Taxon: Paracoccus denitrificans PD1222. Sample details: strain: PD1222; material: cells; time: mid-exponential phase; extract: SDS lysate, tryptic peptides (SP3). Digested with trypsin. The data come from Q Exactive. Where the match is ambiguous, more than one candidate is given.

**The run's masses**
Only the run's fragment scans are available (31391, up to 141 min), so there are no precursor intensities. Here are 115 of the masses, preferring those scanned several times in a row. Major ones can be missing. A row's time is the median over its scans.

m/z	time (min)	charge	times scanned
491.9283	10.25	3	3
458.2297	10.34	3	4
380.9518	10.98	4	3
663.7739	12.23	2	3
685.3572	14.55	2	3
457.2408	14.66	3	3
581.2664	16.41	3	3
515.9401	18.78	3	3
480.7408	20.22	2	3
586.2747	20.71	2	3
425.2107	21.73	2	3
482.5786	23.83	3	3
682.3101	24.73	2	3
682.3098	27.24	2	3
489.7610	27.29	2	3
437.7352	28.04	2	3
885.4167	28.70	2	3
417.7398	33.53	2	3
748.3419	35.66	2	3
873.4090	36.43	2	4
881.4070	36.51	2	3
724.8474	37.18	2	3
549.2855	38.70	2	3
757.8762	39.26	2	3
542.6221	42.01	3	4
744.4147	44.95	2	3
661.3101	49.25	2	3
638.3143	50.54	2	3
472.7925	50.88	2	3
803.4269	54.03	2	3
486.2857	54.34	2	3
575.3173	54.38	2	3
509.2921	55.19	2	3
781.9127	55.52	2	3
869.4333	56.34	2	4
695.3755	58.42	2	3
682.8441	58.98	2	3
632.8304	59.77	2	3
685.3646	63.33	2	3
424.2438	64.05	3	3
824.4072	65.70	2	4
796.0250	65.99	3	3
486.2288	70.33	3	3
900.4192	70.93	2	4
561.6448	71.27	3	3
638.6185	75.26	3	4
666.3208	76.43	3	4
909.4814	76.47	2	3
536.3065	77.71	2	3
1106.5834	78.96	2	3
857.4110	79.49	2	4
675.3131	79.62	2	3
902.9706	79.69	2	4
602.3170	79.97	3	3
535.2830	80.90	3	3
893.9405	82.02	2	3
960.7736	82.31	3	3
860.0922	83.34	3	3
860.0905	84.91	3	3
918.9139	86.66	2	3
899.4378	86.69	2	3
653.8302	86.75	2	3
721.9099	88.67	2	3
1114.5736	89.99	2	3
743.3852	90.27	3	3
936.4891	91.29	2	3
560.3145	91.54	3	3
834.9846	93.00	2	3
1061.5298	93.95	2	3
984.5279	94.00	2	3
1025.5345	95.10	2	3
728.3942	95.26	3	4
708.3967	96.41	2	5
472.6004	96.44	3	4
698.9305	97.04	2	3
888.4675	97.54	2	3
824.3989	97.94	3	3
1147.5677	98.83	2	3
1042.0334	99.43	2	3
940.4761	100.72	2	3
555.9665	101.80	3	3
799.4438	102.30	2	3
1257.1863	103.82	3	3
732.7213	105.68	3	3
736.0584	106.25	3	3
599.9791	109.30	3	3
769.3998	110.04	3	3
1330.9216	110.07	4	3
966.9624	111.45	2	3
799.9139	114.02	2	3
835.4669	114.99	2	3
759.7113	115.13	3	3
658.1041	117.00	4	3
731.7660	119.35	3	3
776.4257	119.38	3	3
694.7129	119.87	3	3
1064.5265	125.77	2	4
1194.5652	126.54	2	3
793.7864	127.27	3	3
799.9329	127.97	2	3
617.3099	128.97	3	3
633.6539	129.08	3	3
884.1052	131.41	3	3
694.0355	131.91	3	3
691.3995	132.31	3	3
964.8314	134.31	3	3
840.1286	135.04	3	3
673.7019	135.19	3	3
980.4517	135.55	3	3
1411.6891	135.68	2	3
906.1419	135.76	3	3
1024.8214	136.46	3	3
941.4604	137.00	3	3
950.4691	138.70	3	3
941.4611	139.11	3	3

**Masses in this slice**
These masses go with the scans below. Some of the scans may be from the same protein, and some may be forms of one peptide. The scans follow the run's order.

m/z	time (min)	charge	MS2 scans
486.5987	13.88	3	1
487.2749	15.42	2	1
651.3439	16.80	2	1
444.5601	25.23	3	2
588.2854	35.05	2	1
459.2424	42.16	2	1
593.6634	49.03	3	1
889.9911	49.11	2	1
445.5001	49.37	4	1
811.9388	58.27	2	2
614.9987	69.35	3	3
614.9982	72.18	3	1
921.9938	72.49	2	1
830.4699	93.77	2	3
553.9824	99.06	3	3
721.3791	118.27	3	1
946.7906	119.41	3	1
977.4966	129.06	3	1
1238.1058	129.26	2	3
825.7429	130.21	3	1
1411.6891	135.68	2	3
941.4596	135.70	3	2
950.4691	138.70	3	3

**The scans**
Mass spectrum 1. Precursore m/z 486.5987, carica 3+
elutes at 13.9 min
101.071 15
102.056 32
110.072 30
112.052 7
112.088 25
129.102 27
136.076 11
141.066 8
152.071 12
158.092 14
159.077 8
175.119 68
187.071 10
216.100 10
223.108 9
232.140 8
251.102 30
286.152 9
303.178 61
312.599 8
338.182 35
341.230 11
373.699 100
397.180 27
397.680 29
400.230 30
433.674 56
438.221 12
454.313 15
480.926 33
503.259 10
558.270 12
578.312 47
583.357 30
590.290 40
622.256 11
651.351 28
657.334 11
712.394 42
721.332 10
Ion assignments: y1 +R = 175.12, y2 +Q = 303.18, y4 +AE = 503.26, y6++ +SR = 373.70, y7++ +E = 438.22, y11++ = 651.35, b3 +RAI = 341.23, b4 +L = 454.31, b5 +E = 583.36, b6 +E = 712.39, b10++ = 578.31, y1-NH3 = 158.09, y2-NH3 = 286.15, p-NH3+++ = 480.93, imm(Q) = 101.07, imm(E) = 102.06, imm(R-NH3) = 112.09
Hits: {"RAILEESRAEQR": "very high"}

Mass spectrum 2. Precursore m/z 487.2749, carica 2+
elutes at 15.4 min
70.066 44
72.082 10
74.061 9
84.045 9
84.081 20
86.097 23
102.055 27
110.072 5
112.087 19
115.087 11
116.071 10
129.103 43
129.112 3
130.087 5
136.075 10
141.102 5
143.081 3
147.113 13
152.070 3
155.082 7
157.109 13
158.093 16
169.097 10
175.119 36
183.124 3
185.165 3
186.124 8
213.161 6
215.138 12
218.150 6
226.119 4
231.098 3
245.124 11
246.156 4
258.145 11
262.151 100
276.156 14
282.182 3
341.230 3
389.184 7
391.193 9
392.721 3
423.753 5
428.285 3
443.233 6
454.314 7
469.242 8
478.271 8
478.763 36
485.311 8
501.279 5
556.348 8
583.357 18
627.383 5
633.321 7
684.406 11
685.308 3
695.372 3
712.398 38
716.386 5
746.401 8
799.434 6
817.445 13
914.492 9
Relative to scan 1, this peptide measures about 484.24 Da lighter. The peaks in common include that scan's b3, b4, b5, b6 and y1.
Ion assignments: y1 +R = 175.12, y2 +S = 262.15, y3 +E = 391.19, y5 +LE = 633.32, y6 +I = 746.40, y7 +A = 817.45, b3 +RAI = 341.23, b4 +L = 454.31, b5 +E = 583.36, b6 +E = 712.40, b7 +S = 799.43, y1-H2O = 157.11, y1-NH3 = 158.09, y2-NH3 = 245.12, b6-NH3 = 695.37, a1 = 129.11, a6 = 684.41, p-H2O++ = 478.27, p-NH3++ = 478.76, imm(E-H2O) = 84.05, imm(L/I) = 86.10, imm(E) = 102.06, imm(R-NH3) = 112.09
Hits: {"RAILEESR": "very high"}
Likely co-fragmented peptide: KAEDGTTEAAGPIAK, charge 3, m/z 486.92; its peaks: y1 = 147.11, y2 = 218.15, y4 = 428.29, y5 = 485.31, y6 = 556.35, y7 = 627.38

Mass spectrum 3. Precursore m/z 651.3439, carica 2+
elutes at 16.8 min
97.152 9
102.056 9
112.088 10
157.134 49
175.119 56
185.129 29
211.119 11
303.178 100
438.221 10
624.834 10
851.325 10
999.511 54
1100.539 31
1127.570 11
Against scan 1, the neutral mass is about 156.10 Da lighter. Shared peaks include that scan's y1, y2 and y7++. Moved by the same mass: that scan's b3 to 185.13 (b2 here).
Ion assignments: y1 +R = 175.12, y2 +Q = 303.18, y7++ = 438.22, b2 +AI = 185.13, b9 = 999.51, b10 +Q = 1127.57, y9-NH3 = 1100.54, a2 = 157.13, imm(E) = 102.06, imm(R-NH3) = 112.09
Hits: {"AILEESRAEQR": "high"}

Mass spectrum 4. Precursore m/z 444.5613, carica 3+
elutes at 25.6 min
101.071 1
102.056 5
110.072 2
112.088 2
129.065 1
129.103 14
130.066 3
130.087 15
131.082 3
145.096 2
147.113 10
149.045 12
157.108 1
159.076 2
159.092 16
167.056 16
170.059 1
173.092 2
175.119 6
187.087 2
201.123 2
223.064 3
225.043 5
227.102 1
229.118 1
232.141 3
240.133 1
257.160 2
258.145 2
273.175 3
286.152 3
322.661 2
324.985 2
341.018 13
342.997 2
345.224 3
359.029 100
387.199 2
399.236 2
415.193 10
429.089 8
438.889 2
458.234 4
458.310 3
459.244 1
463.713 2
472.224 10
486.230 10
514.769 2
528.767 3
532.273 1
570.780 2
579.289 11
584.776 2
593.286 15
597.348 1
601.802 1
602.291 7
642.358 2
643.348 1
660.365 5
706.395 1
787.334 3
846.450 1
Ion assignments: y1 +K = 147.11, y4++ +RLE = 273.18, y5 +D = 660.37, y6 +W = 846.45, y7++ +A = 459.24, b2 +RE = 286.15, b3 +E = 415.19, b4 +A = 486.23, b6 +WD = 787.33, b7++ +R = 472.22, b8++ +L = 528.77, b9++ +E = 593.29, y1-H2O = 129.10, y1-NH3 = 130.09, y2-H2O = 258.15, y2-NH3++ = 130.07, y5-H2O = 642.36, y5-NH3 = 643.35, y8-H2O++ = 514.77, y9-H2O++ = 579.29, b7-NH3++ = 463.71, b9-NH3++ = 584.78, a3 = 387.20, a4 = 458.23, p-NH3+++ = 438.89, int(RLE) = 399.24, imm(E) = 102.06, imm(R-NH3) = 112.09, imm(W) = 159.09
Hits: {"REEAWDRLEK": "very high"}

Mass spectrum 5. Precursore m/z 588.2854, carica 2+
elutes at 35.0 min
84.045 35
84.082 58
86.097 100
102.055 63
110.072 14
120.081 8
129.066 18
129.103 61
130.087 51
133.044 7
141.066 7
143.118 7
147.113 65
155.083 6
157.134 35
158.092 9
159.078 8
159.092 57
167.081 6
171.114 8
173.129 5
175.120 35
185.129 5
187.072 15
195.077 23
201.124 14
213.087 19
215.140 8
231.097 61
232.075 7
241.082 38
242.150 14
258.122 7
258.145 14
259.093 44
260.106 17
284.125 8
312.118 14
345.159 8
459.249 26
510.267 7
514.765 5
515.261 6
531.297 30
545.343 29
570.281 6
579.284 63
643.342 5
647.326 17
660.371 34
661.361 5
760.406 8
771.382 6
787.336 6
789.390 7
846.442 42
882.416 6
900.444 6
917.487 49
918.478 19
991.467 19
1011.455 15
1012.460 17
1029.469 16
Relative to scan 4, this peptide measures about 156.11 Da lighter. The peaks in common include that scan's y1, y5, y6 and y7++. Shifted by that mass: that scan's b3 to 259.09 (b2 here).
Ion assignments: y1 +K = 147.11, y4 +RLE = 545.34, y5 +D = 660.37, y6 +W = 846.44, y7 +A = 917.49, y7++ = 459.25, b2 +EE = 259.09, b6 = 787.34, b8 +LE = 1029.47, y1-H2O = 129.10, y1-NH3 = 130.09, y2-H2O = 258.15, y5-NH3 = 643.34, y8-H2O++ = 514.77, y8-NH3++ = 515.26, b2-H2O = 241.08, b3-H2O = 312.12, b7-H2O = 882.42, b8-H2O = 1011.46, a1 = 102.06, a2 = 231.10, p-H2O++ = 579.28, int(AW) = 258.12, imm(E-H2O) = 84.05, imm(K-NH3) = 84.08, imm(L/I) = 86.10, imm(W) = 159.09, b8-H2O isotope = 1012.46
Hits: {"EEAWDRLEK": "high"}

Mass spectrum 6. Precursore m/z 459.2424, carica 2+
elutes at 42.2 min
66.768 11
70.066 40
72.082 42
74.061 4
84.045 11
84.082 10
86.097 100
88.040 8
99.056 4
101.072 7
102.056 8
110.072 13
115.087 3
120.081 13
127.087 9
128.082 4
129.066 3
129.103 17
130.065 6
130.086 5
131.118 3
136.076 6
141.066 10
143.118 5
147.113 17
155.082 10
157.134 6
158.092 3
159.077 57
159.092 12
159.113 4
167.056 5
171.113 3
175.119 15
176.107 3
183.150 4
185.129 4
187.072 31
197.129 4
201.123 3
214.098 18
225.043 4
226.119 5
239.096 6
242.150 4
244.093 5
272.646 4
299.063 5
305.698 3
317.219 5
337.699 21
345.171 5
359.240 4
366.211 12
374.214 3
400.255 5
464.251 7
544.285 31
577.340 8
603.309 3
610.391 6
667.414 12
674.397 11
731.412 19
Ion assignments: y1 +K = 147.11, y3 +GL = 317.22, y4 +M[Oxidation] = 464.25, y5 +L = 577.34, y6 +P = 674.40, y6++ = 337.70, y7 +G = 731.41, y7++ = 366.21, b2 +DA = 187.07, b3 +G = 244.09, y1-H2O = 129.10, y1-NH3 = 130.09, y4-CH4SO = 400.26, y6-CH4SO = 610.39, y6-CH4SO++ = 305.70, y7-CH4SO = 667.41, a1 = 88.04, a2 = 159.08, int(AG-CO) = 101.07, int(GP-CO) = 127.09, int(AG) = 129.07, int(GL-CO) = 143.12, int(GP) = 155.08, int(GL) = 171.11, int(AGP) = 226.12, imm(P) = 70.07, imm(K-NH3) = 84.08, imm(L/I) = 86.10
Hits: {"DAGPLM[Oxidation]GLK": "very high"}

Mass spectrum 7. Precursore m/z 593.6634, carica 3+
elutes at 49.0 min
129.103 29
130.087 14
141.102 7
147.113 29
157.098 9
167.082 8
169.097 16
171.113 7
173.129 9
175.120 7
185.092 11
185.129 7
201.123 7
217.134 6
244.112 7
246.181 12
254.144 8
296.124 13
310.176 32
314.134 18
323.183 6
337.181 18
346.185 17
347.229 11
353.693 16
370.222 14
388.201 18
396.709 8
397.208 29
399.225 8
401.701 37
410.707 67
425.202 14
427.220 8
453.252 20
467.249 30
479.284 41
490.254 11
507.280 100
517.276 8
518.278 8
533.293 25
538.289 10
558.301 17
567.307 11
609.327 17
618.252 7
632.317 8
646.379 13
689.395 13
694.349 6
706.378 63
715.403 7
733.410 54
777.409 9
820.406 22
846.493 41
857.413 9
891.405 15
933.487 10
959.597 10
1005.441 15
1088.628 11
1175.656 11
Ion assignments: y1 +K = 147.11, y2 +V = 246.18, y3 +T = 347.23, y5 +GE = 533.29, y6 +I = 646.38, y7 +S = 733.41, y8 +L = 846.49, y10 +EI = 1088.63, y11 +S = 1175.66, b3 +RVN = 370.22, b4 +H = 507.28, b4++ = 254.14, b6++ +PS = 346.19, b7 +E = 820.41, b7++ = 410.71, b8 +I = 933.49, b8++ = 467.25, b10++ +LS = 567.31, y1-H2O = 129.10, y1-NH3 = 130.09, y7-H2O = 715.40, b4-NH3 = 490.25, b6-H2O++ = 337.18, b7-H2O++ = 401.70, b10-H2O++ = 558.30, a4 = 479.28, int(PS-CO) = 157.10, int(PS-H2O) = 167.08, int(IG) = 171.11, int(LS-CO) = 173.13, int(PS) = 185.09, int(LS) = 201.12, int(PSE-H2O) = 296.12, int(PSE) = 314.13, int(PSEI) = 427.22
Hits: {"RVNHPSEILSIGETVK": "very high"}
Likely co-fragmented peptide: KVC[Carbamidomethyl]PFSGDNAPAIDYK, charge 3, m/z 594.62; its peaks: y2 = 310.18, b3 = 388.20, y3 = 425.20, y4 = 538.29, y5 = 609.33, y6 = 706.38, b8 = 891.41, b9 = 1005.44

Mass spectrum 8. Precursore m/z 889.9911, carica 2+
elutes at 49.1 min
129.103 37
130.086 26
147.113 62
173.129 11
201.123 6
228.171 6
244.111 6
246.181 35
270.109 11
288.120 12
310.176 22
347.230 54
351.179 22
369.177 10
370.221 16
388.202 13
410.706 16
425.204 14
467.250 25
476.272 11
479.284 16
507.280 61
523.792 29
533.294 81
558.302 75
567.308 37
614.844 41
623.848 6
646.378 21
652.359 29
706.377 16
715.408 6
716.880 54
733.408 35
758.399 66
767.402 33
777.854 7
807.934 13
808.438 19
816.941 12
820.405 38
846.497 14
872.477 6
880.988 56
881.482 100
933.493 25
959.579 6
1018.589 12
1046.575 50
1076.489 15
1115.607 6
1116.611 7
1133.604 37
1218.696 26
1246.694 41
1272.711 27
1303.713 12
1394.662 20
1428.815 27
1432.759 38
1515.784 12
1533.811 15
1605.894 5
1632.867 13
Same neutral mass as scan 7, at another charge and at about the same time. Recurring here: scan 7's b10++, y1, y2, y3, y5, y6, y7 and y8.
Ion assignments: y1 +K = 147.11, y2 +V = 246.18, y3 +T = 347.23, y4 +E = 476.27, y5 +G = 533.29, y6 +I = 646.38, y7 +S = 733.41, y8 +L = 846.50, y9 +I = 959.58, y12 +PSE = 1272.71, b3 +RVN = 370.22, b4 +H = 507.28, b7 +PSE = 820.41, b8 +I = 933.49, b8++ = 467.25, b9 +L = 1046.58, b9++ = 523.79, b10 +S = 1133.60, b10++ = 567.31, b11 +I = 1246.69, b11++ = 623.85, b12 +G = 1303.71, b12++ = 652.36, b13 +E = 1432.76, b13++ = 716.88, b14 +T = 1533.81, b14++ = 767.40, b15 +V = 1632.87, b15++ = 816.94, y1-H2O = 129.10, y1-NH3 = 130.09, y2-H2O = 228.17, b10-H2O = 1115.61, b10-H2O++ = 558.30, b11-H2O++ = 614.84, b14-H2O = 1515.78, b14-H2O++ = 758.40, b15-H2O++ = 807.93, a4 = 479.28, a11 = 1218.70, p-H2O++ = 880.99, p-NH3++ = 881.48, int(LS-CO) = 173.13, int(LS) = 201.12, int(GET-H2O) = 270.11, int(GET) = 288.12, int(VNH) = 351.18, b15-H2O++ isotope = 808.44, b10-H2O isotope = 1116.61
Hits: {"RVNHPSEILSIGETVK": "very high"}

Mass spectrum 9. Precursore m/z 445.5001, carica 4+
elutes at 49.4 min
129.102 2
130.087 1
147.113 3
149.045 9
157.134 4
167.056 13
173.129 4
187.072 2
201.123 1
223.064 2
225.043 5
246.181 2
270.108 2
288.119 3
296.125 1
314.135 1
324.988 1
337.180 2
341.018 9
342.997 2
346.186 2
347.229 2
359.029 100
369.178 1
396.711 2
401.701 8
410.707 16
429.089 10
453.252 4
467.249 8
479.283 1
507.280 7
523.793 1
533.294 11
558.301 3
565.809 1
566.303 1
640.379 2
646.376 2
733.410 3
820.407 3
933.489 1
The same neutral mass as scan 7, at another charge and at about the same time. Recurring here: that scan's b8, b8++, y1, y2, y3, y5, y6 and y7.
Ion assignments: y1 +K = 147.11, y2 +V = 246.18, y3 +T = 347.23, y5 +GE = 533.29, y6 +I = 646.38, y7 +S = 733.41, b4 = 507.28, b6++ +PS = 346.19, b7 +E = 820.41, b7++ = 410.71, b8 +I = 933.49, b8++ = 467.25, b9++ +L = 523.79, y1-H2O = 129.10, y1-NH3 = 130.09, b6-H2O++ = 337.18, b7-H2O++ = 401.70, b10-H2O++ = 558.30, a4 = 479.28, int(GET-H2O) = 270.11, int(GET) = 288.12, int(PSE-H2O) = 296.13, int(PSE) = 314.14
Hits: {"RVNHPSEILSIGETVK": "very high"}

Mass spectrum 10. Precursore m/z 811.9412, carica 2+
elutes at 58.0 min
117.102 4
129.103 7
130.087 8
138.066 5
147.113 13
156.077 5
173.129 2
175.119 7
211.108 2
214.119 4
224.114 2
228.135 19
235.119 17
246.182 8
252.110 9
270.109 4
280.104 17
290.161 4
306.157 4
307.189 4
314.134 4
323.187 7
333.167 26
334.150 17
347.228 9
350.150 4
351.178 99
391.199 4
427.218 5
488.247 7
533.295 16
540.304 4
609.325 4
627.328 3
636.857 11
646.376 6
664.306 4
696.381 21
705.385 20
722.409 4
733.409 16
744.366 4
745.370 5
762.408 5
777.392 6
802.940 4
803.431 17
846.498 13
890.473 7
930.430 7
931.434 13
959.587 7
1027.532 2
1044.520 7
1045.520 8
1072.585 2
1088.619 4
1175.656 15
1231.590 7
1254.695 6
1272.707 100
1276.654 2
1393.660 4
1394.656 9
Against scan 8, the neutral mass is about 156.10 Da lighter. Shared peaks include that scan's y2, y3, y5, y6, y7, y8, y9 and y12. Moved by the same mass: scan 8's b3 to 214.12 (b2 here), b4 to 351.18 (b3 here), b7 to 664.31 (b6 here), b8 to 777.39 (b7 here), b9 to 890.47 (b8 here).
Ion assignments: y1 +K = 147.11, y2 +V = 246.18, y3 +T = 347.23, y5 +GE = 533.30, y6 +I = 646.38, y7 +S = 733.41, y8 +L = 846.50, y9 +I = 959.59, y10 +E = 1088.62, y11 +S = 1175.66, y12 +P = 1272.71, y12++ = 636.86, y13++ +H = 705.39, y14++ +N = 762.41, b2 +VN = 214.12, b3 +H = 351.18, b6 +PSE = 664.31, b7 +I = 777.39, b8 +L = 890.47, b12 = 1276.65, y1-H2O = 129.10, y1-NH3 = 130.09, y12-H2O = 1254.70, y13-H2O++ = 696.38, b3-H2O = 333.17, b3-NH3 = 334.15, b10-H2O = 1072.59, a3 = 323.19, p-H2O++ = 802.94, p-NH3++ = 803.43, int(NH-CO) = 224.11, int(HP) = 235.12, int(NH) = 252.11, int(PSE) = 314.13, int(PSEI) = 427.22, int(PSEIL) = 540.30
Hits: {"VNHPSEILSIGETVK": "very high"}

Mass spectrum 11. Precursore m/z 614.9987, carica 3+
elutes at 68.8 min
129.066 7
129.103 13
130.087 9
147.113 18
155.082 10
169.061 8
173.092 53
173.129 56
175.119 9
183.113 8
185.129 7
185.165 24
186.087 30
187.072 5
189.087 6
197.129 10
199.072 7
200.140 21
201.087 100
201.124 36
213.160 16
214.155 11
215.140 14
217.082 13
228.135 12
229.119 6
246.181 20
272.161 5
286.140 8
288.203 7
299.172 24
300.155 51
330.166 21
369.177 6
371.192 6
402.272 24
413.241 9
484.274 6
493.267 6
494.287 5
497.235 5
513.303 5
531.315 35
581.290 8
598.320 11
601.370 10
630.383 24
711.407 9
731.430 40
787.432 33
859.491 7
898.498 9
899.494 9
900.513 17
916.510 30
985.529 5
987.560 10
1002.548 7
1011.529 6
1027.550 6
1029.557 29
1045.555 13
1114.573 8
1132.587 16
Ion assignments: y1 +K = 147.11, y2 +V = 246.18, y3++ +V = 173.13, y4 +G = 402.27, y5 +E = 531.32, y6 +V = 630.38, y7 +T = 731.43, y8 +Q = 859.49, y9 +G = 916.51, y10 +E = 1045.56, y11 +S = 1132.59, b2 +AE = 201.09, b3 +V = 300.16, b4 +I = 413.24, b5 +A = 484.27, b6 +N = 598.32, b7 +L = 711.41, y1-H2O = 129.10, y1-NH3 = 130.09, y5-H2O = 513.30, y9-H2O = 898.50, y10-H2O = 1027.55, y11-H2O = 1114.57, b6-NH3 = 581.29, a2 = 173.09, a3 = 272.16, int(EG-H2O) = 169.06, int(IA) = 185.13, int(VI-CO) = 185.17, int(AN) = 186.09, int(EG) = 187.07, int(SE-CO) = 189.09, int(SE-H2O) = 199.07, int(NL-CO) = 200.14, int(VI) = 213.16, int(SE) = 217.08, int(NL) = 228.14, int(EV) = 229.12, int(VEG) = 286.14, int(IAN) = 299.17, y9-H2O isotope = 899.49
Hits: {"AEVIANLSEGQTVEGVVK": "very high"}
Likely co-fragmented peptide: TVEIGEAIEIR, charge 2, m/z 615.34; its peaks: y1 = 175.12, b2 = 201.12, y2 = 288.20, b3 = 330.17, y5 = 601.37, y7 = 787.43, y8 = 900.51, y9 = 1029.56

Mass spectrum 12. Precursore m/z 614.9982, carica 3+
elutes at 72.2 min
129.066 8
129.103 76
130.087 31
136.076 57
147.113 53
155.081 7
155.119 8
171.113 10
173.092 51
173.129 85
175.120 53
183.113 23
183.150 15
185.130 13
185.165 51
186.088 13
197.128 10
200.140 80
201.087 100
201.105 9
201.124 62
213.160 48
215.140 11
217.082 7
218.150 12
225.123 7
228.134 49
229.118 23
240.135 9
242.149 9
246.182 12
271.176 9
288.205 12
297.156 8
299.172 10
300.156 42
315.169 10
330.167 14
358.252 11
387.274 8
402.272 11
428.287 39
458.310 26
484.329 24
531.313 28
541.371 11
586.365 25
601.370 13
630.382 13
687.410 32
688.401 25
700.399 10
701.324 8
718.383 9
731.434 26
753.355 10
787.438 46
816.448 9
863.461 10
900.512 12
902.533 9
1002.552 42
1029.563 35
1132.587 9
The same precursor as scan 11, but 3 min later. Recurring here: scan 11's y1, y2, y3++, y4, y5, y6, y7 and y11.
Ion assignments: y1 +K = 147.11, y2 +V = 246.18, y3++ +V = 173.13, y4 +G = 402.27, y5 +E = 531.31, y6 +V = 630.38, y7 +T = 731.43, y11 = 1132.59, b2 +AE = 201.09, b3 +V = 300.16, y1-H2O = 129.10, y1-NH3 = 130.09, a2 = 173.09, int(NLS-H2O) = 297.16, int(IAN) = 299.17, int(NLS) = 315.17, int(LSE) = 330.17
Hits: {"AEVIANLSEGQTVEGVVK": "very high"}

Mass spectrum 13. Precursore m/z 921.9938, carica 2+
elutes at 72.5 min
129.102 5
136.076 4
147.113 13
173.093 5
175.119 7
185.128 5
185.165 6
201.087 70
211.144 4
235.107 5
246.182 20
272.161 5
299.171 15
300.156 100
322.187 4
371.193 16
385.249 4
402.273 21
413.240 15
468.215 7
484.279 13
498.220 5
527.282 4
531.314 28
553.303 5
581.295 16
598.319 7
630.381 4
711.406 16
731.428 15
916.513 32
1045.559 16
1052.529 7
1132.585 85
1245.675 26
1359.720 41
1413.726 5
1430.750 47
The same neutral mass as scan 12, in a different charge state and at about the same time. The peaks in common include scan 12's b3, y1, y2, y4, y5, y6, y7 and y11.
Ion assignments: y1 +K = 147.11, y2 +V = 246.18, y4 +GV = 402.27, y5 +E = 531.31, y6 +V = 630.38, y7 +T = 731.43, y9 +GQ = 916.51, y10 +E = 1045.56, y11 +S = 1132.59, y12 +L = 1245.68, y13 +N = 1359.72, y14 +A = 1430.75, b2 +AE = 201.09, b3 +V = 300.16, b4 +I = 413.24, b5 +A = 484.28, b6 +N = 598.32, b7 +L = 711.41, y1-H2O = 129.10, y4-NH3 = 385.25, y14-NH3 = 1413.73, b6-NH3 = 581.30, a2 = 173.09, a3 = 272.16, int(IA) = 185.13, int(IAN) = 299.17
Hits: {"AEVIANLSEGQTVEGVVK": "very high"}

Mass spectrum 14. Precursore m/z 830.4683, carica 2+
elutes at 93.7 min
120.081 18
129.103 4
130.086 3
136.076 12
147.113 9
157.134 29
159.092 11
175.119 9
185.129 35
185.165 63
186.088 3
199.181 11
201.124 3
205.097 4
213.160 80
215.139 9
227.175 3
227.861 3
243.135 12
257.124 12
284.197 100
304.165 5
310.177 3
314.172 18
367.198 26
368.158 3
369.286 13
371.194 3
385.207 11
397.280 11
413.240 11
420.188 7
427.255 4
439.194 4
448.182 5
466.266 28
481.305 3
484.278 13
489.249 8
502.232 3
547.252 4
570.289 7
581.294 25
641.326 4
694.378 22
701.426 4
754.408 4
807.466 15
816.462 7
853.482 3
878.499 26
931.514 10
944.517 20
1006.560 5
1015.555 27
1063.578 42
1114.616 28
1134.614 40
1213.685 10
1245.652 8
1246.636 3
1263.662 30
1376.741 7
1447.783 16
Ion assignments: y1 +K = 147.11, y2 +Y = 310.18, y3 +G = 367.20, y4 +V = 466.27, y5 +D = 581.29, y6 +I = 694.38, y7 +I = 807.47, y8 +A = 878.50, y9 +Q = 1006.56, y10 +G = 1063.58, y11 +A = 1134.61, y12 +E = 1263.66, y13 +I = 1376.74, y14 +A = 1447.78, b2 +VI = 213.16, b3 +A = 284.20, b4 +I = 397.28, b9 = 853.48, y1-H2O = 129.10, y1-NH3 = 130.09, y12-H2O = 1245.65, y12-NH3 = 1246.64, a2 = 185.17, a4 = 369.29, int(IA-CO) = 157.13, int(IA) = 185.13, int(GQ) = 186.09, int(II-CO) = 199.18, int(IE-CO) = 215.14, int(II) = 227.18, int(IE) = 243.14, int(AGQ) = 257.12, int(AIE) = 314.17, int(IEAG) = 371.19, int(AIEA) = 385.21, int(AIID) = 413.24, int(IAIE) = 427.26, imm(Y) = 136.08
Hits: {"VIAIEAGQAIIDVGYK": "very high"}
Likely co-fragmented peptide: AGDGFVVAGADILAQTR, charge 2, m/z 830.94; its peaks: y1 = 175.12, b5 = 448.18, b6 = 547.25, y6 = 701.43, y7 = 816.46, y9 = 944.52, y10 = 1015.56, y11 = 1114.62, y12 = 1213.69

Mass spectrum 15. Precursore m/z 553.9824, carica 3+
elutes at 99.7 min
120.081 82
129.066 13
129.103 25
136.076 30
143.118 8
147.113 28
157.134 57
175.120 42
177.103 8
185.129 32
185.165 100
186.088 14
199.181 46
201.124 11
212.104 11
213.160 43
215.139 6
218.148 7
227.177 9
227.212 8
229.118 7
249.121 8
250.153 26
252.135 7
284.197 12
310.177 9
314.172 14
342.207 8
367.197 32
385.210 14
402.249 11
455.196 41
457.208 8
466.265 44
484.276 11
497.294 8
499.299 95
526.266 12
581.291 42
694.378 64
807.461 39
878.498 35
The same neutral mass as scan 14, at another charge, but 6 min later. Shared peaks include that scan's y1, y2, y3, y4, y5, y6, y7 and y8.
Ion assignments: y1 +K = 147.11, y2 +Y = 310.18, y3 +G = 367.20, y4 +V = 466.27, y5 +D = 581.29, y6 +I = 694.38, y7 +I = 807.46, y8 +A = 878.50, b2 +VI = 213.16, b3 +A = 284.20, y1-H2O = 129.10, a2 = 185.17, int(AG) = 129.07, int(IA-CO) = 157.13, int(IA) = 185.13, int(GQ) = 186.09, int(II-CO) = 199.18, int(ID-CO) = 201.12, int(II) = 227.18, int(ID) = 229.12, int(AIE) = 314.17, int(AIEA) = 385.21, imm(Y) = 136.08
Hits: {"VIAIEAGQAIIDVGYK": "very high"}

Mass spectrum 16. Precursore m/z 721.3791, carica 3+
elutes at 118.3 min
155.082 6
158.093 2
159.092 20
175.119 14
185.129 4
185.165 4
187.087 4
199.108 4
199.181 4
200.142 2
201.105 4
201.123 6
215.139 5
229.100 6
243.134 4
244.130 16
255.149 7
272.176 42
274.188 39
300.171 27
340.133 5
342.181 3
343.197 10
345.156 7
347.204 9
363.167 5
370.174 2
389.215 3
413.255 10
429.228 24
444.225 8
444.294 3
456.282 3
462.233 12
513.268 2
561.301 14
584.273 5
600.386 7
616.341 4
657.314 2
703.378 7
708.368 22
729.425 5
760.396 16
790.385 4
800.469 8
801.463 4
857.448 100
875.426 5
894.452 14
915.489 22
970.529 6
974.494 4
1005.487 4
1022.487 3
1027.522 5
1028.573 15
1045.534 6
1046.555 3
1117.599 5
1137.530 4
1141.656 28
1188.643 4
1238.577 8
Ion assignments: y1 +R = 175.12, y2 +V = 274.19, y3 +D = 389.22, y5 +QV = 616.34, y6 +S = 703.38, y7 +G = 760.40, y8 +P = 857.45, y8++ = 429.23, y9 +L = 970.53, y10 +F = 1117.60, y11 +A = 1188.64, b4 = 363.17, b5 +V = 462.23, b10 = 875.43, b11 +V = 974.49, b12 +A = 1045.53, y1-NH3 = 158.09, b4-H2O = 345.16, b5-H2O = 444.23, b12-H2O = 1027.52, int(PG) = 155.08, int(TV) = 201.12, int(PGSQ) = 370.17
Hits: {"GGFTVDLGGAVAFLPGSQVDVR": "very high"}

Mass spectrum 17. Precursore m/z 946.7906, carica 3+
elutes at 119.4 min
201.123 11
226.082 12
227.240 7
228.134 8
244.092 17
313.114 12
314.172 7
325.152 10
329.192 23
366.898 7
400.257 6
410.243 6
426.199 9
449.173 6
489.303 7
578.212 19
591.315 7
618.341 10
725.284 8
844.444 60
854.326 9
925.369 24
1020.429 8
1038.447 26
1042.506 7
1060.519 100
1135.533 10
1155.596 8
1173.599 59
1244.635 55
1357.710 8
Ion assignments: y5 = 489.30, y6 +E = 618.34, y8 +PE = 844.44, y10 +DT = 1060.52, y11 +I = 1173.60, y12 +A = 1244.64, y13 +L = 1357.71, b4 = 449.17, b5 +E = 578.21, b6 +F = 725.28, b7 +E = 854.33, b8 +A = 925.37, b9 +L = 1038.45, y10-H2O = 1042.51, y11-H2O = 1155.60, b9-H2O = 1020.43, int(SL) = 201.12, int(NE-H2O) = 226.08, int(LN) = 228.13, int(NE) = 244.09, int(EAL) = 314.17
Hits: {"ATM[Oxidation]EEFEALLNESLAIDTPEEGSVVK": "very high"}

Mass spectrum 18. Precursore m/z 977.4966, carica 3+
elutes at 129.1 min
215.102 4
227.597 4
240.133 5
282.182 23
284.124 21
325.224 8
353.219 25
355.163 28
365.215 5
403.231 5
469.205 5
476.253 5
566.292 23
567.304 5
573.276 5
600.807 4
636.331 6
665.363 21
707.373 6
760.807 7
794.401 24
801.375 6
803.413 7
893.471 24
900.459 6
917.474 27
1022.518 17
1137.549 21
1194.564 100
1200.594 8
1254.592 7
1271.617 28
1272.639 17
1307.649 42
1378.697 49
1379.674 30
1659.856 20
Ion assignments: y3 +LDR = 403.23, y4 +Y = 566.29, y5 +V = 665.36, y6 +E = 794.40, y7 +V = 893.47, y8 +E = 1022.52, y9 +D = 1137.55, y10 +G = 1194.56, y11 +I = 1307.65, y12 +A = 1378.70, y15 +PAI = 1659.86, b2 +VD = 215.10, b8 = 917.47, b11 +PGE = 1200.59, b11++ = 600.81, b12 +A = 1271.62, b5-H2O = 567.30, b8-NH3 = 900.46, b12-NH3 = 1254.59, b16-H2O++ = 803.41, int(APA) = 240.13, int(PAI) = 282.18, int(PGE) = 284.12, int(APAI) = 353.22, int(PGEA) = 355.16, int(KEFA) = 476.25
Hits: {"VDLKEFANPGEAPAIAIGDEVEVYLDR": "very high"}

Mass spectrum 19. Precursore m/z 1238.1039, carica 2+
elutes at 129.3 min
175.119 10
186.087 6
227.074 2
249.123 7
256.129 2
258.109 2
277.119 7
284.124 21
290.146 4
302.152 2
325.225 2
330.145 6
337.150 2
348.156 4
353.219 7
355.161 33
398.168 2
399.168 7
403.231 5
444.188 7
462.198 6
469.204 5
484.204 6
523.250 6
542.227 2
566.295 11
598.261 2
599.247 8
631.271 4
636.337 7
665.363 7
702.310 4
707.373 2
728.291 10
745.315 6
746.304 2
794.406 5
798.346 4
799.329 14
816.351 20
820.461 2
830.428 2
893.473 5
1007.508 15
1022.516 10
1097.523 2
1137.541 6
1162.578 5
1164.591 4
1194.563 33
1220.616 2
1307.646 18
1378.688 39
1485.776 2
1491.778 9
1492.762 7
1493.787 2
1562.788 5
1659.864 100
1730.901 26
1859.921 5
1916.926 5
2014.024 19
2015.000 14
Against scan 18, this peptide measures about 455.27 Da lighter. The peaks in common include that scan's y6, y7, y8, y9, y10, y11, y12 and y15. Shifted by that mass: scan 18's b8 to 462.20 (b4 here), b11 to 745.32 (b7 here), b12 to 816.35 (b8 here).
Ion assignments: y1 +R = 175.12, y2 +D = 290.15, y3 +L = 403.23, y4 +Y = 566.30, y5 +V = 665.36, y6 +E = 794.41, y7 +V = 893.47, y8 +E = 1022.52, y9 +D = 1137.54, y10 +G = 1194.56, y11 +I = 1307.65, y12 +A = 1378.69, y13 +I = 1491.78, y15 +PA = 1659.86, y15++ = 830.43, y16 +A = 1730.90, y17 +E = 1859.92, y19 +PG = 2014.02, y19++ = 1007.51, b2 +EF = 277.12, b3 +A = 348.16, b4 +N = 462.20, b7 +PGE = 745.32, b8 +A = 816.35, b11 +PAI = 1097.52, y22-H2O++ = 1164.59, b3-H2O = 330.15, b4-H2O = 444.19, b5-NH3 = 542.23, b6-H2O = 598.26, b6-NH3 = 599.25, b7-NH3 = 728.29, b8-H2O = 798.35, b8-NH3 = 799.33, a2 = 249.12, int(AN) = 186.09, int(GEA) = 258.11, int(PGE) = 284.12, int(APAI) = 353.22, int(PGEA) = 355.16, int(NPGE) = 398.17, int(PGEAPA) = 523.25
Hits: {"EFANPGEAPAIAIGDEVEVYLDR": "very high"}

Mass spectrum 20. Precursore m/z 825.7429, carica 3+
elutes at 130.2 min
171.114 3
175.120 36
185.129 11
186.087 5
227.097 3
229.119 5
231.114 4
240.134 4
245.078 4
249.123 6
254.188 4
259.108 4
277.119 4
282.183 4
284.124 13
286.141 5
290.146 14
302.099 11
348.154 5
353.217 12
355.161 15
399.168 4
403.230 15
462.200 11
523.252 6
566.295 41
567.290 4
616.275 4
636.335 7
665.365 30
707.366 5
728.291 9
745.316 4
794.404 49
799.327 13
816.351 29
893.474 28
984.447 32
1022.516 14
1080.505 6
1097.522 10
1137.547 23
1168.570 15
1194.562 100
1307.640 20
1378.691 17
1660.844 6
Same neutral mass as scan 19, at another charge. Shared peaks include that scan's y5, y6, y7, y8, y9, y10, y11 and y12.
Ion assignments: y1 +R = 175.12, y2 +D = 290.15, y3 +L = 403.23, y4 +Y = 566.30, y5 +V = 665.37, y6 +E = 794.40, y7 +V = 893.47, y8 +E = 1022.52, y9 +D = 1137.55, y10 +G = 1194.56, y11 +I = 1307.64, y12 +A = 1378.69, b2 +EF = 277.12, b3 +A = 348.15, b4 +N = 462.20, b6 +PG = 616.28, b7 +E = 745.32, b8 +A = 816.35, b10 +PA = 984.45, b11 +I = 1097.52, b12 +A = 1168.57, b2-H2O = 259.11, b7-NH3 = 728.29, b8-NH3 = 799.33, b11-NH3 = 1080.51, a2 = 249.12, int(IG) = 171.11, int(AI) = 185.13, int(AN) = 186.09, int(EV) = 229.12, int(APA) = 240.13, int(DE) = 245.08, int(PAI) = 282.18, int(PGE) = 284.12, int(IGD) = 286.14, int(GDE) = 302.10, int(APAI) = 353.22, int(PGEA) = 355.16, int(PGEAPA) = 523.25
Hits: {"EFANPGEAPAIAIGDEVEVYLDR": "very high"}

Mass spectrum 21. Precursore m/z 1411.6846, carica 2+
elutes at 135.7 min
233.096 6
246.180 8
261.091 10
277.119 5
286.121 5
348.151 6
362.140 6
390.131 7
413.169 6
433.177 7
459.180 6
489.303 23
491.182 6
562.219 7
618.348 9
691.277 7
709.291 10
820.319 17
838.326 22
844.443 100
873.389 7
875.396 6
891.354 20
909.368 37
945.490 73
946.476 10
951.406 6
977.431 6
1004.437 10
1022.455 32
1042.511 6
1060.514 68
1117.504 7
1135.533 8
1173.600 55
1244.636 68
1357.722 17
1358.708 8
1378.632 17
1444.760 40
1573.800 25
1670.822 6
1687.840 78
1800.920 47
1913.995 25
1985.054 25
Relative to scan 17, this peptide measures about 16.00 Da lighter. Shared peaks include scan 17's y5, y6, y8, y10, y11, y12 and y13. Moved by the same mass: that scan's b4 to 433.18, b5 to 562.22, b6 to 709.29, b7 to 838.33, b8 to 909.37.
Ion assignments: y2 +VK = 246.18, y5 +GSV = 489.30, y6 +E = 618.35, y8 +PE = 844.44, y9 +T = 945.49, y10 +D = 1060.51, y11 +I = 1173.60, y12 +A = 1244.64, y13 +L = 1357.72, y14 +S = 1444.76, y15 +E = 1573.80, y16 +N = 1687.84, y17 +L = 1800.92, y18 +L = 1914.00, y19 +A = 1985.05, b4 = 433.18, b5 +E = 562.22, b6 +F = 709.29, b7 +E = 838.33, b8 +A = 909.37, b9 +L = 1022.46, b10 +L = 1135.53, b12 +NE = 1378.63, y10-H2O = 1042.51, y16-NH3 = 1670.82, b3-H2O = 286.12, b6-H2O = 691.28, b7-H2O = 820.32, b8-H2O = 891.35, b9-H2O = 1004.44, int(TM) = 233.10, int(ME) = 261.09, int(EF) = 277.12, int(TME) = 362.14, int(MEE) = 390.13, int(PEEG) = 413.17, int(TMEE) = 491.18
Hits: {"ATMEEFEALLNESLAIDTPEEGSVVK": "very high"}

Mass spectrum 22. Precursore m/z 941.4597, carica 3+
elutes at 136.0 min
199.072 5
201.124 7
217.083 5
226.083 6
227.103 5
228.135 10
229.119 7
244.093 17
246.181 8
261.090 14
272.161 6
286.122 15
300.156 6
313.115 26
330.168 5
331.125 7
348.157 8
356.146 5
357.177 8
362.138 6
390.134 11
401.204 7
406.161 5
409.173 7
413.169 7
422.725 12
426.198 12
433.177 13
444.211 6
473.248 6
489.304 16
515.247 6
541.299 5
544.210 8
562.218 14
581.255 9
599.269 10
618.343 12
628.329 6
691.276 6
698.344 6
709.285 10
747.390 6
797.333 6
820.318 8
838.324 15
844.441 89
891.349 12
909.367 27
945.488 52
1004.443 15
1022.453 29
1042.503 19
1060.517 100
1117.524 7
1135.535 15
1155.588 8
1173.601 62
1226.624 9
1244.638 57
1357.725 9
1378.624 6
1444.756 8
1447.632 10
Same neutral mass as scan 21, in a different charge state and at about the same time. Shared peaks include scan 21's y6, y8, y9, y10, y11, y12, y13 and y14.
Ion assignments: y2 +VK = 246.18, y5 +GSV = 489.30, y6 +E = 618.34, y7 +E = 747.39, y8 +P = 844.44, y8++ = 422.73, y9 +T = 945.49, y9++ = 473.25, y10 +D = 1060.52, y11 +I = 1173.60, y12 +A = 1244.64, y13 +L = 1357.73, y14 +S = 1444.76, b4 = 433.18, b5 +E = 562.22, b6 +F = 709.29, b7 +E = 838.32, b8 +A = 909.37, b9 +L = 1022.45, b10 +L = 1135.54, b12 +NE = 1378.62, y10-H2O = 1042.50, y11-H2O = 1155.59, y12-H2O = 1226.62, b3-H2O = 286.12, b5-H2O = 544.21, b6-H2O = 691.28, b7-H2O = 820.32, b8-H2O = 891.35, b9-H2O = 1004.44, b10-H2O = 1117.52, b13-H2O = 1447.63, int(ES-H2O) = 199.07, int(SL) = 201.12, int(ES) = 217.08, int(NE-H2O) = 226.08, int(PE) = 227.10, int(LN) = 228.14, int(ID) = 229.12, int(NE) = 244.09, int(ME) = 261.09, int(SLA) = 272.16, int(AID) = 300.16, int(NES-H2O) = 313.12, int(ESL) = 330.17, int(NES) = 331.13, int(FEA) = 348.16, int(PEE) = 356.15, int(LNE) = 357.18, int(TME) = 362.14, int(MEE) = 390.13, int(ESLA) = 401.20, int(EEF) = 406.16, int(PEEG) = 413.17, int(LNES) = 444.21, int(PEEGSV) = 599.27
Hits: {"ATMEEFEALLNESLAIDTPEEGSVVK": "very high"}

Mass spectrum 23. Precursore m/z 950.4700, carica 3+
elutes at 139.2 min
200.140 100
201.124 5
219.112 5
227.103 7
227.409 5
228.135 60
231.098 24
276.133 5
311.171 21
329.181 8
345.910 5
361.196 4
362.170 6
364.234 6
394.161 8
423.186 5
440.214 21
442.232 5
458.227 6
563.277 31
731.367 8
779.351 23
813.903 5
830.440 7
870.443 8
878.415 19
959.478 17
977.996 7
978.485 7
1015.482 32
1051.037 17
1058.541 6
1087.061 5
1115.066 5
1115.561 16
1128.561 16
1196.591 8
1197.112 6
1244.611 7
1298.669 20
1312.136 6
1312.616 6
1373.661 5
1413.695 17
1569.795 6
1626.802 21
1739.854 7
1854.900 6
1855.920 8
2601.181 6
Ion assignments: y2 +WR = 361.20, y4 +MA = 563.28, y6 +TD = 779.35, y7 +V = 878.42, y8 +H = 1015.48, y9 +L = 1128.56, y11 +GL = 1298.67, y12 +D = 1413.70, y14 +GV = 1569.80, y15 +G = 1626.80, y15++ = 813.90, y16++ +L = 870.44, y17 +D = 1854.90, y19++ +FV = 1051.04, y21++ +GA = 1115.07, y22++ +Y = 1196.59, b2 +NI = 228.14, b3 +T = 329.18, b4 +E = 458.23, b3-H2O = 311.17, b4-H2O = 440.21, b19-NH3++ = 978.00, a2 = 200.14, int(VT) = 201.12, int(AF) = 219.11, int(TE) = 231.10, int(GAF) = 276.13, int(FVD) = 362.17, int(LLH) = 364.23, int(TEY) = 394.16
Hits: {"NITEYGAFVDLGGVDGLLHVTDMAWR": "very high"}

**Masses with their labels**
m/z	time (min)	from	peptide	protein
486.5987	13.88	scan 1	RAILEESRAEQR	30S ribosomal protein S1 (A1B8K8)
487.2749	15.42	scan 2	RAILEESR	30S ribosomal protein S1 (A1B8K8)
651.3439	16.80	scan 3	AILEESRAEQR	30S ribosomal protein S1 (A1B8K8)
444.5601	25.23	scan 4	REEAWDRLEK	30S ribosomal protein S1 (A1B8K8)
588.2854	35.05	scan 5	EEAWDRLEK	30S ribosomal protein S1 (A1B8K8)
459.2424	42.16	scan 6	DAGPLM[Oxidation]GLK	30S ribosomal protein S1 (A1B8K8)
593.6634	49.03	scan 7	RVNHPSEILSIGETVK	30S ribosomal protein S1 (A1B8K8)
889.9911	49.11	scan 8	RVNHPSEILSIGETVK	30S ribosomal protein S1 (A1B8K8)
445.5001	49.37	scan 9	RVNHPSEILSIGETVK	30S ribosomal protein S1 (A1B8K8)
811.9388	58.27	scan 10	VNHPSEILSIGETVK	30S ribosomal protein S1 (A1B8K8)
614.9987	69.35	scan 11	AEVIANLSEGQTVEGVVK	30S ribosomal protein S1 (A1B8K8)
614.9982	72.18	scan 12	AEVIANLSEGQTVEGVVK	30S ribosomal protein S1 (A1B8K8)
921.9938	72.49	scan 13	AEVIANLSEGQTVEGVVK	30S ribosomal protein S1 (A1B8K8)
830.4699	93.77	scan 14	VIAIEAGQAIIDVGYK	30S ribosomal protein S1 (A1B8K8)
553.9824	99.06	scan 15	VIAIEAGQAIIDVGYK	30S ribosomal protein S1 (A1B8K8)
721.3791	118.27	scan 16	GGFTVDLGGAVAFLPGSQVDVR	30S ribosomal protein S1 (A1B8K8)
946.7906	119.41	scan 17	ATM[Oxidation]EEFEALLNESLAIDTPEEGSVVK	30S ribosomal protein S1 (A1B8K8)
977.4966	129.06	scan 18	VDLKEFANPGEAPAIAIGDEVEVYLDR	30S ribosomal protein S1 (A1B8K8)
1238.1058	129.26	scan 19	EFANPGEAPAIAIGDEVEVYLDR	30S ribosomal protein S1 (A1B8K8)
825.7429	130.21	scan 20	EFANPGEAPAIAIGDEVEVYLDR	30S ribosomal protein S1 (A1B8K8)
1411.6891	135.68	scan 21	ATMEEFEALLNESLAIDTPEEGSVVK	30S ribosomal protein S1 (A1B8K8)
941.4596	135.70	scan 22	ATMEEFEALLNESLAIDTPEEGSVVK	30S ribosomal protein S1 (A1B8K8)
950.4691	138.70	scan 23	NITEYGAFVDLGGVDGLLHVTDMAWR	30S ribosomal protein S1 (A1B8K8)

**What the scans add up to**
- Scans 1, 2, 3, 4, 5, 6, 7, 8, 9, 10, 11, 12, 13, 14, 15, 16, 17, 18, 19, 20, 21, 22 and 23: 15 peptides of 30S ribosomal protein S1 (Pden_3786, A1B8K8). These scans cover residues 17-42, 45-60, 65-91, 108-117, 135-156, 160-168 and 188-259 of its 571 residues.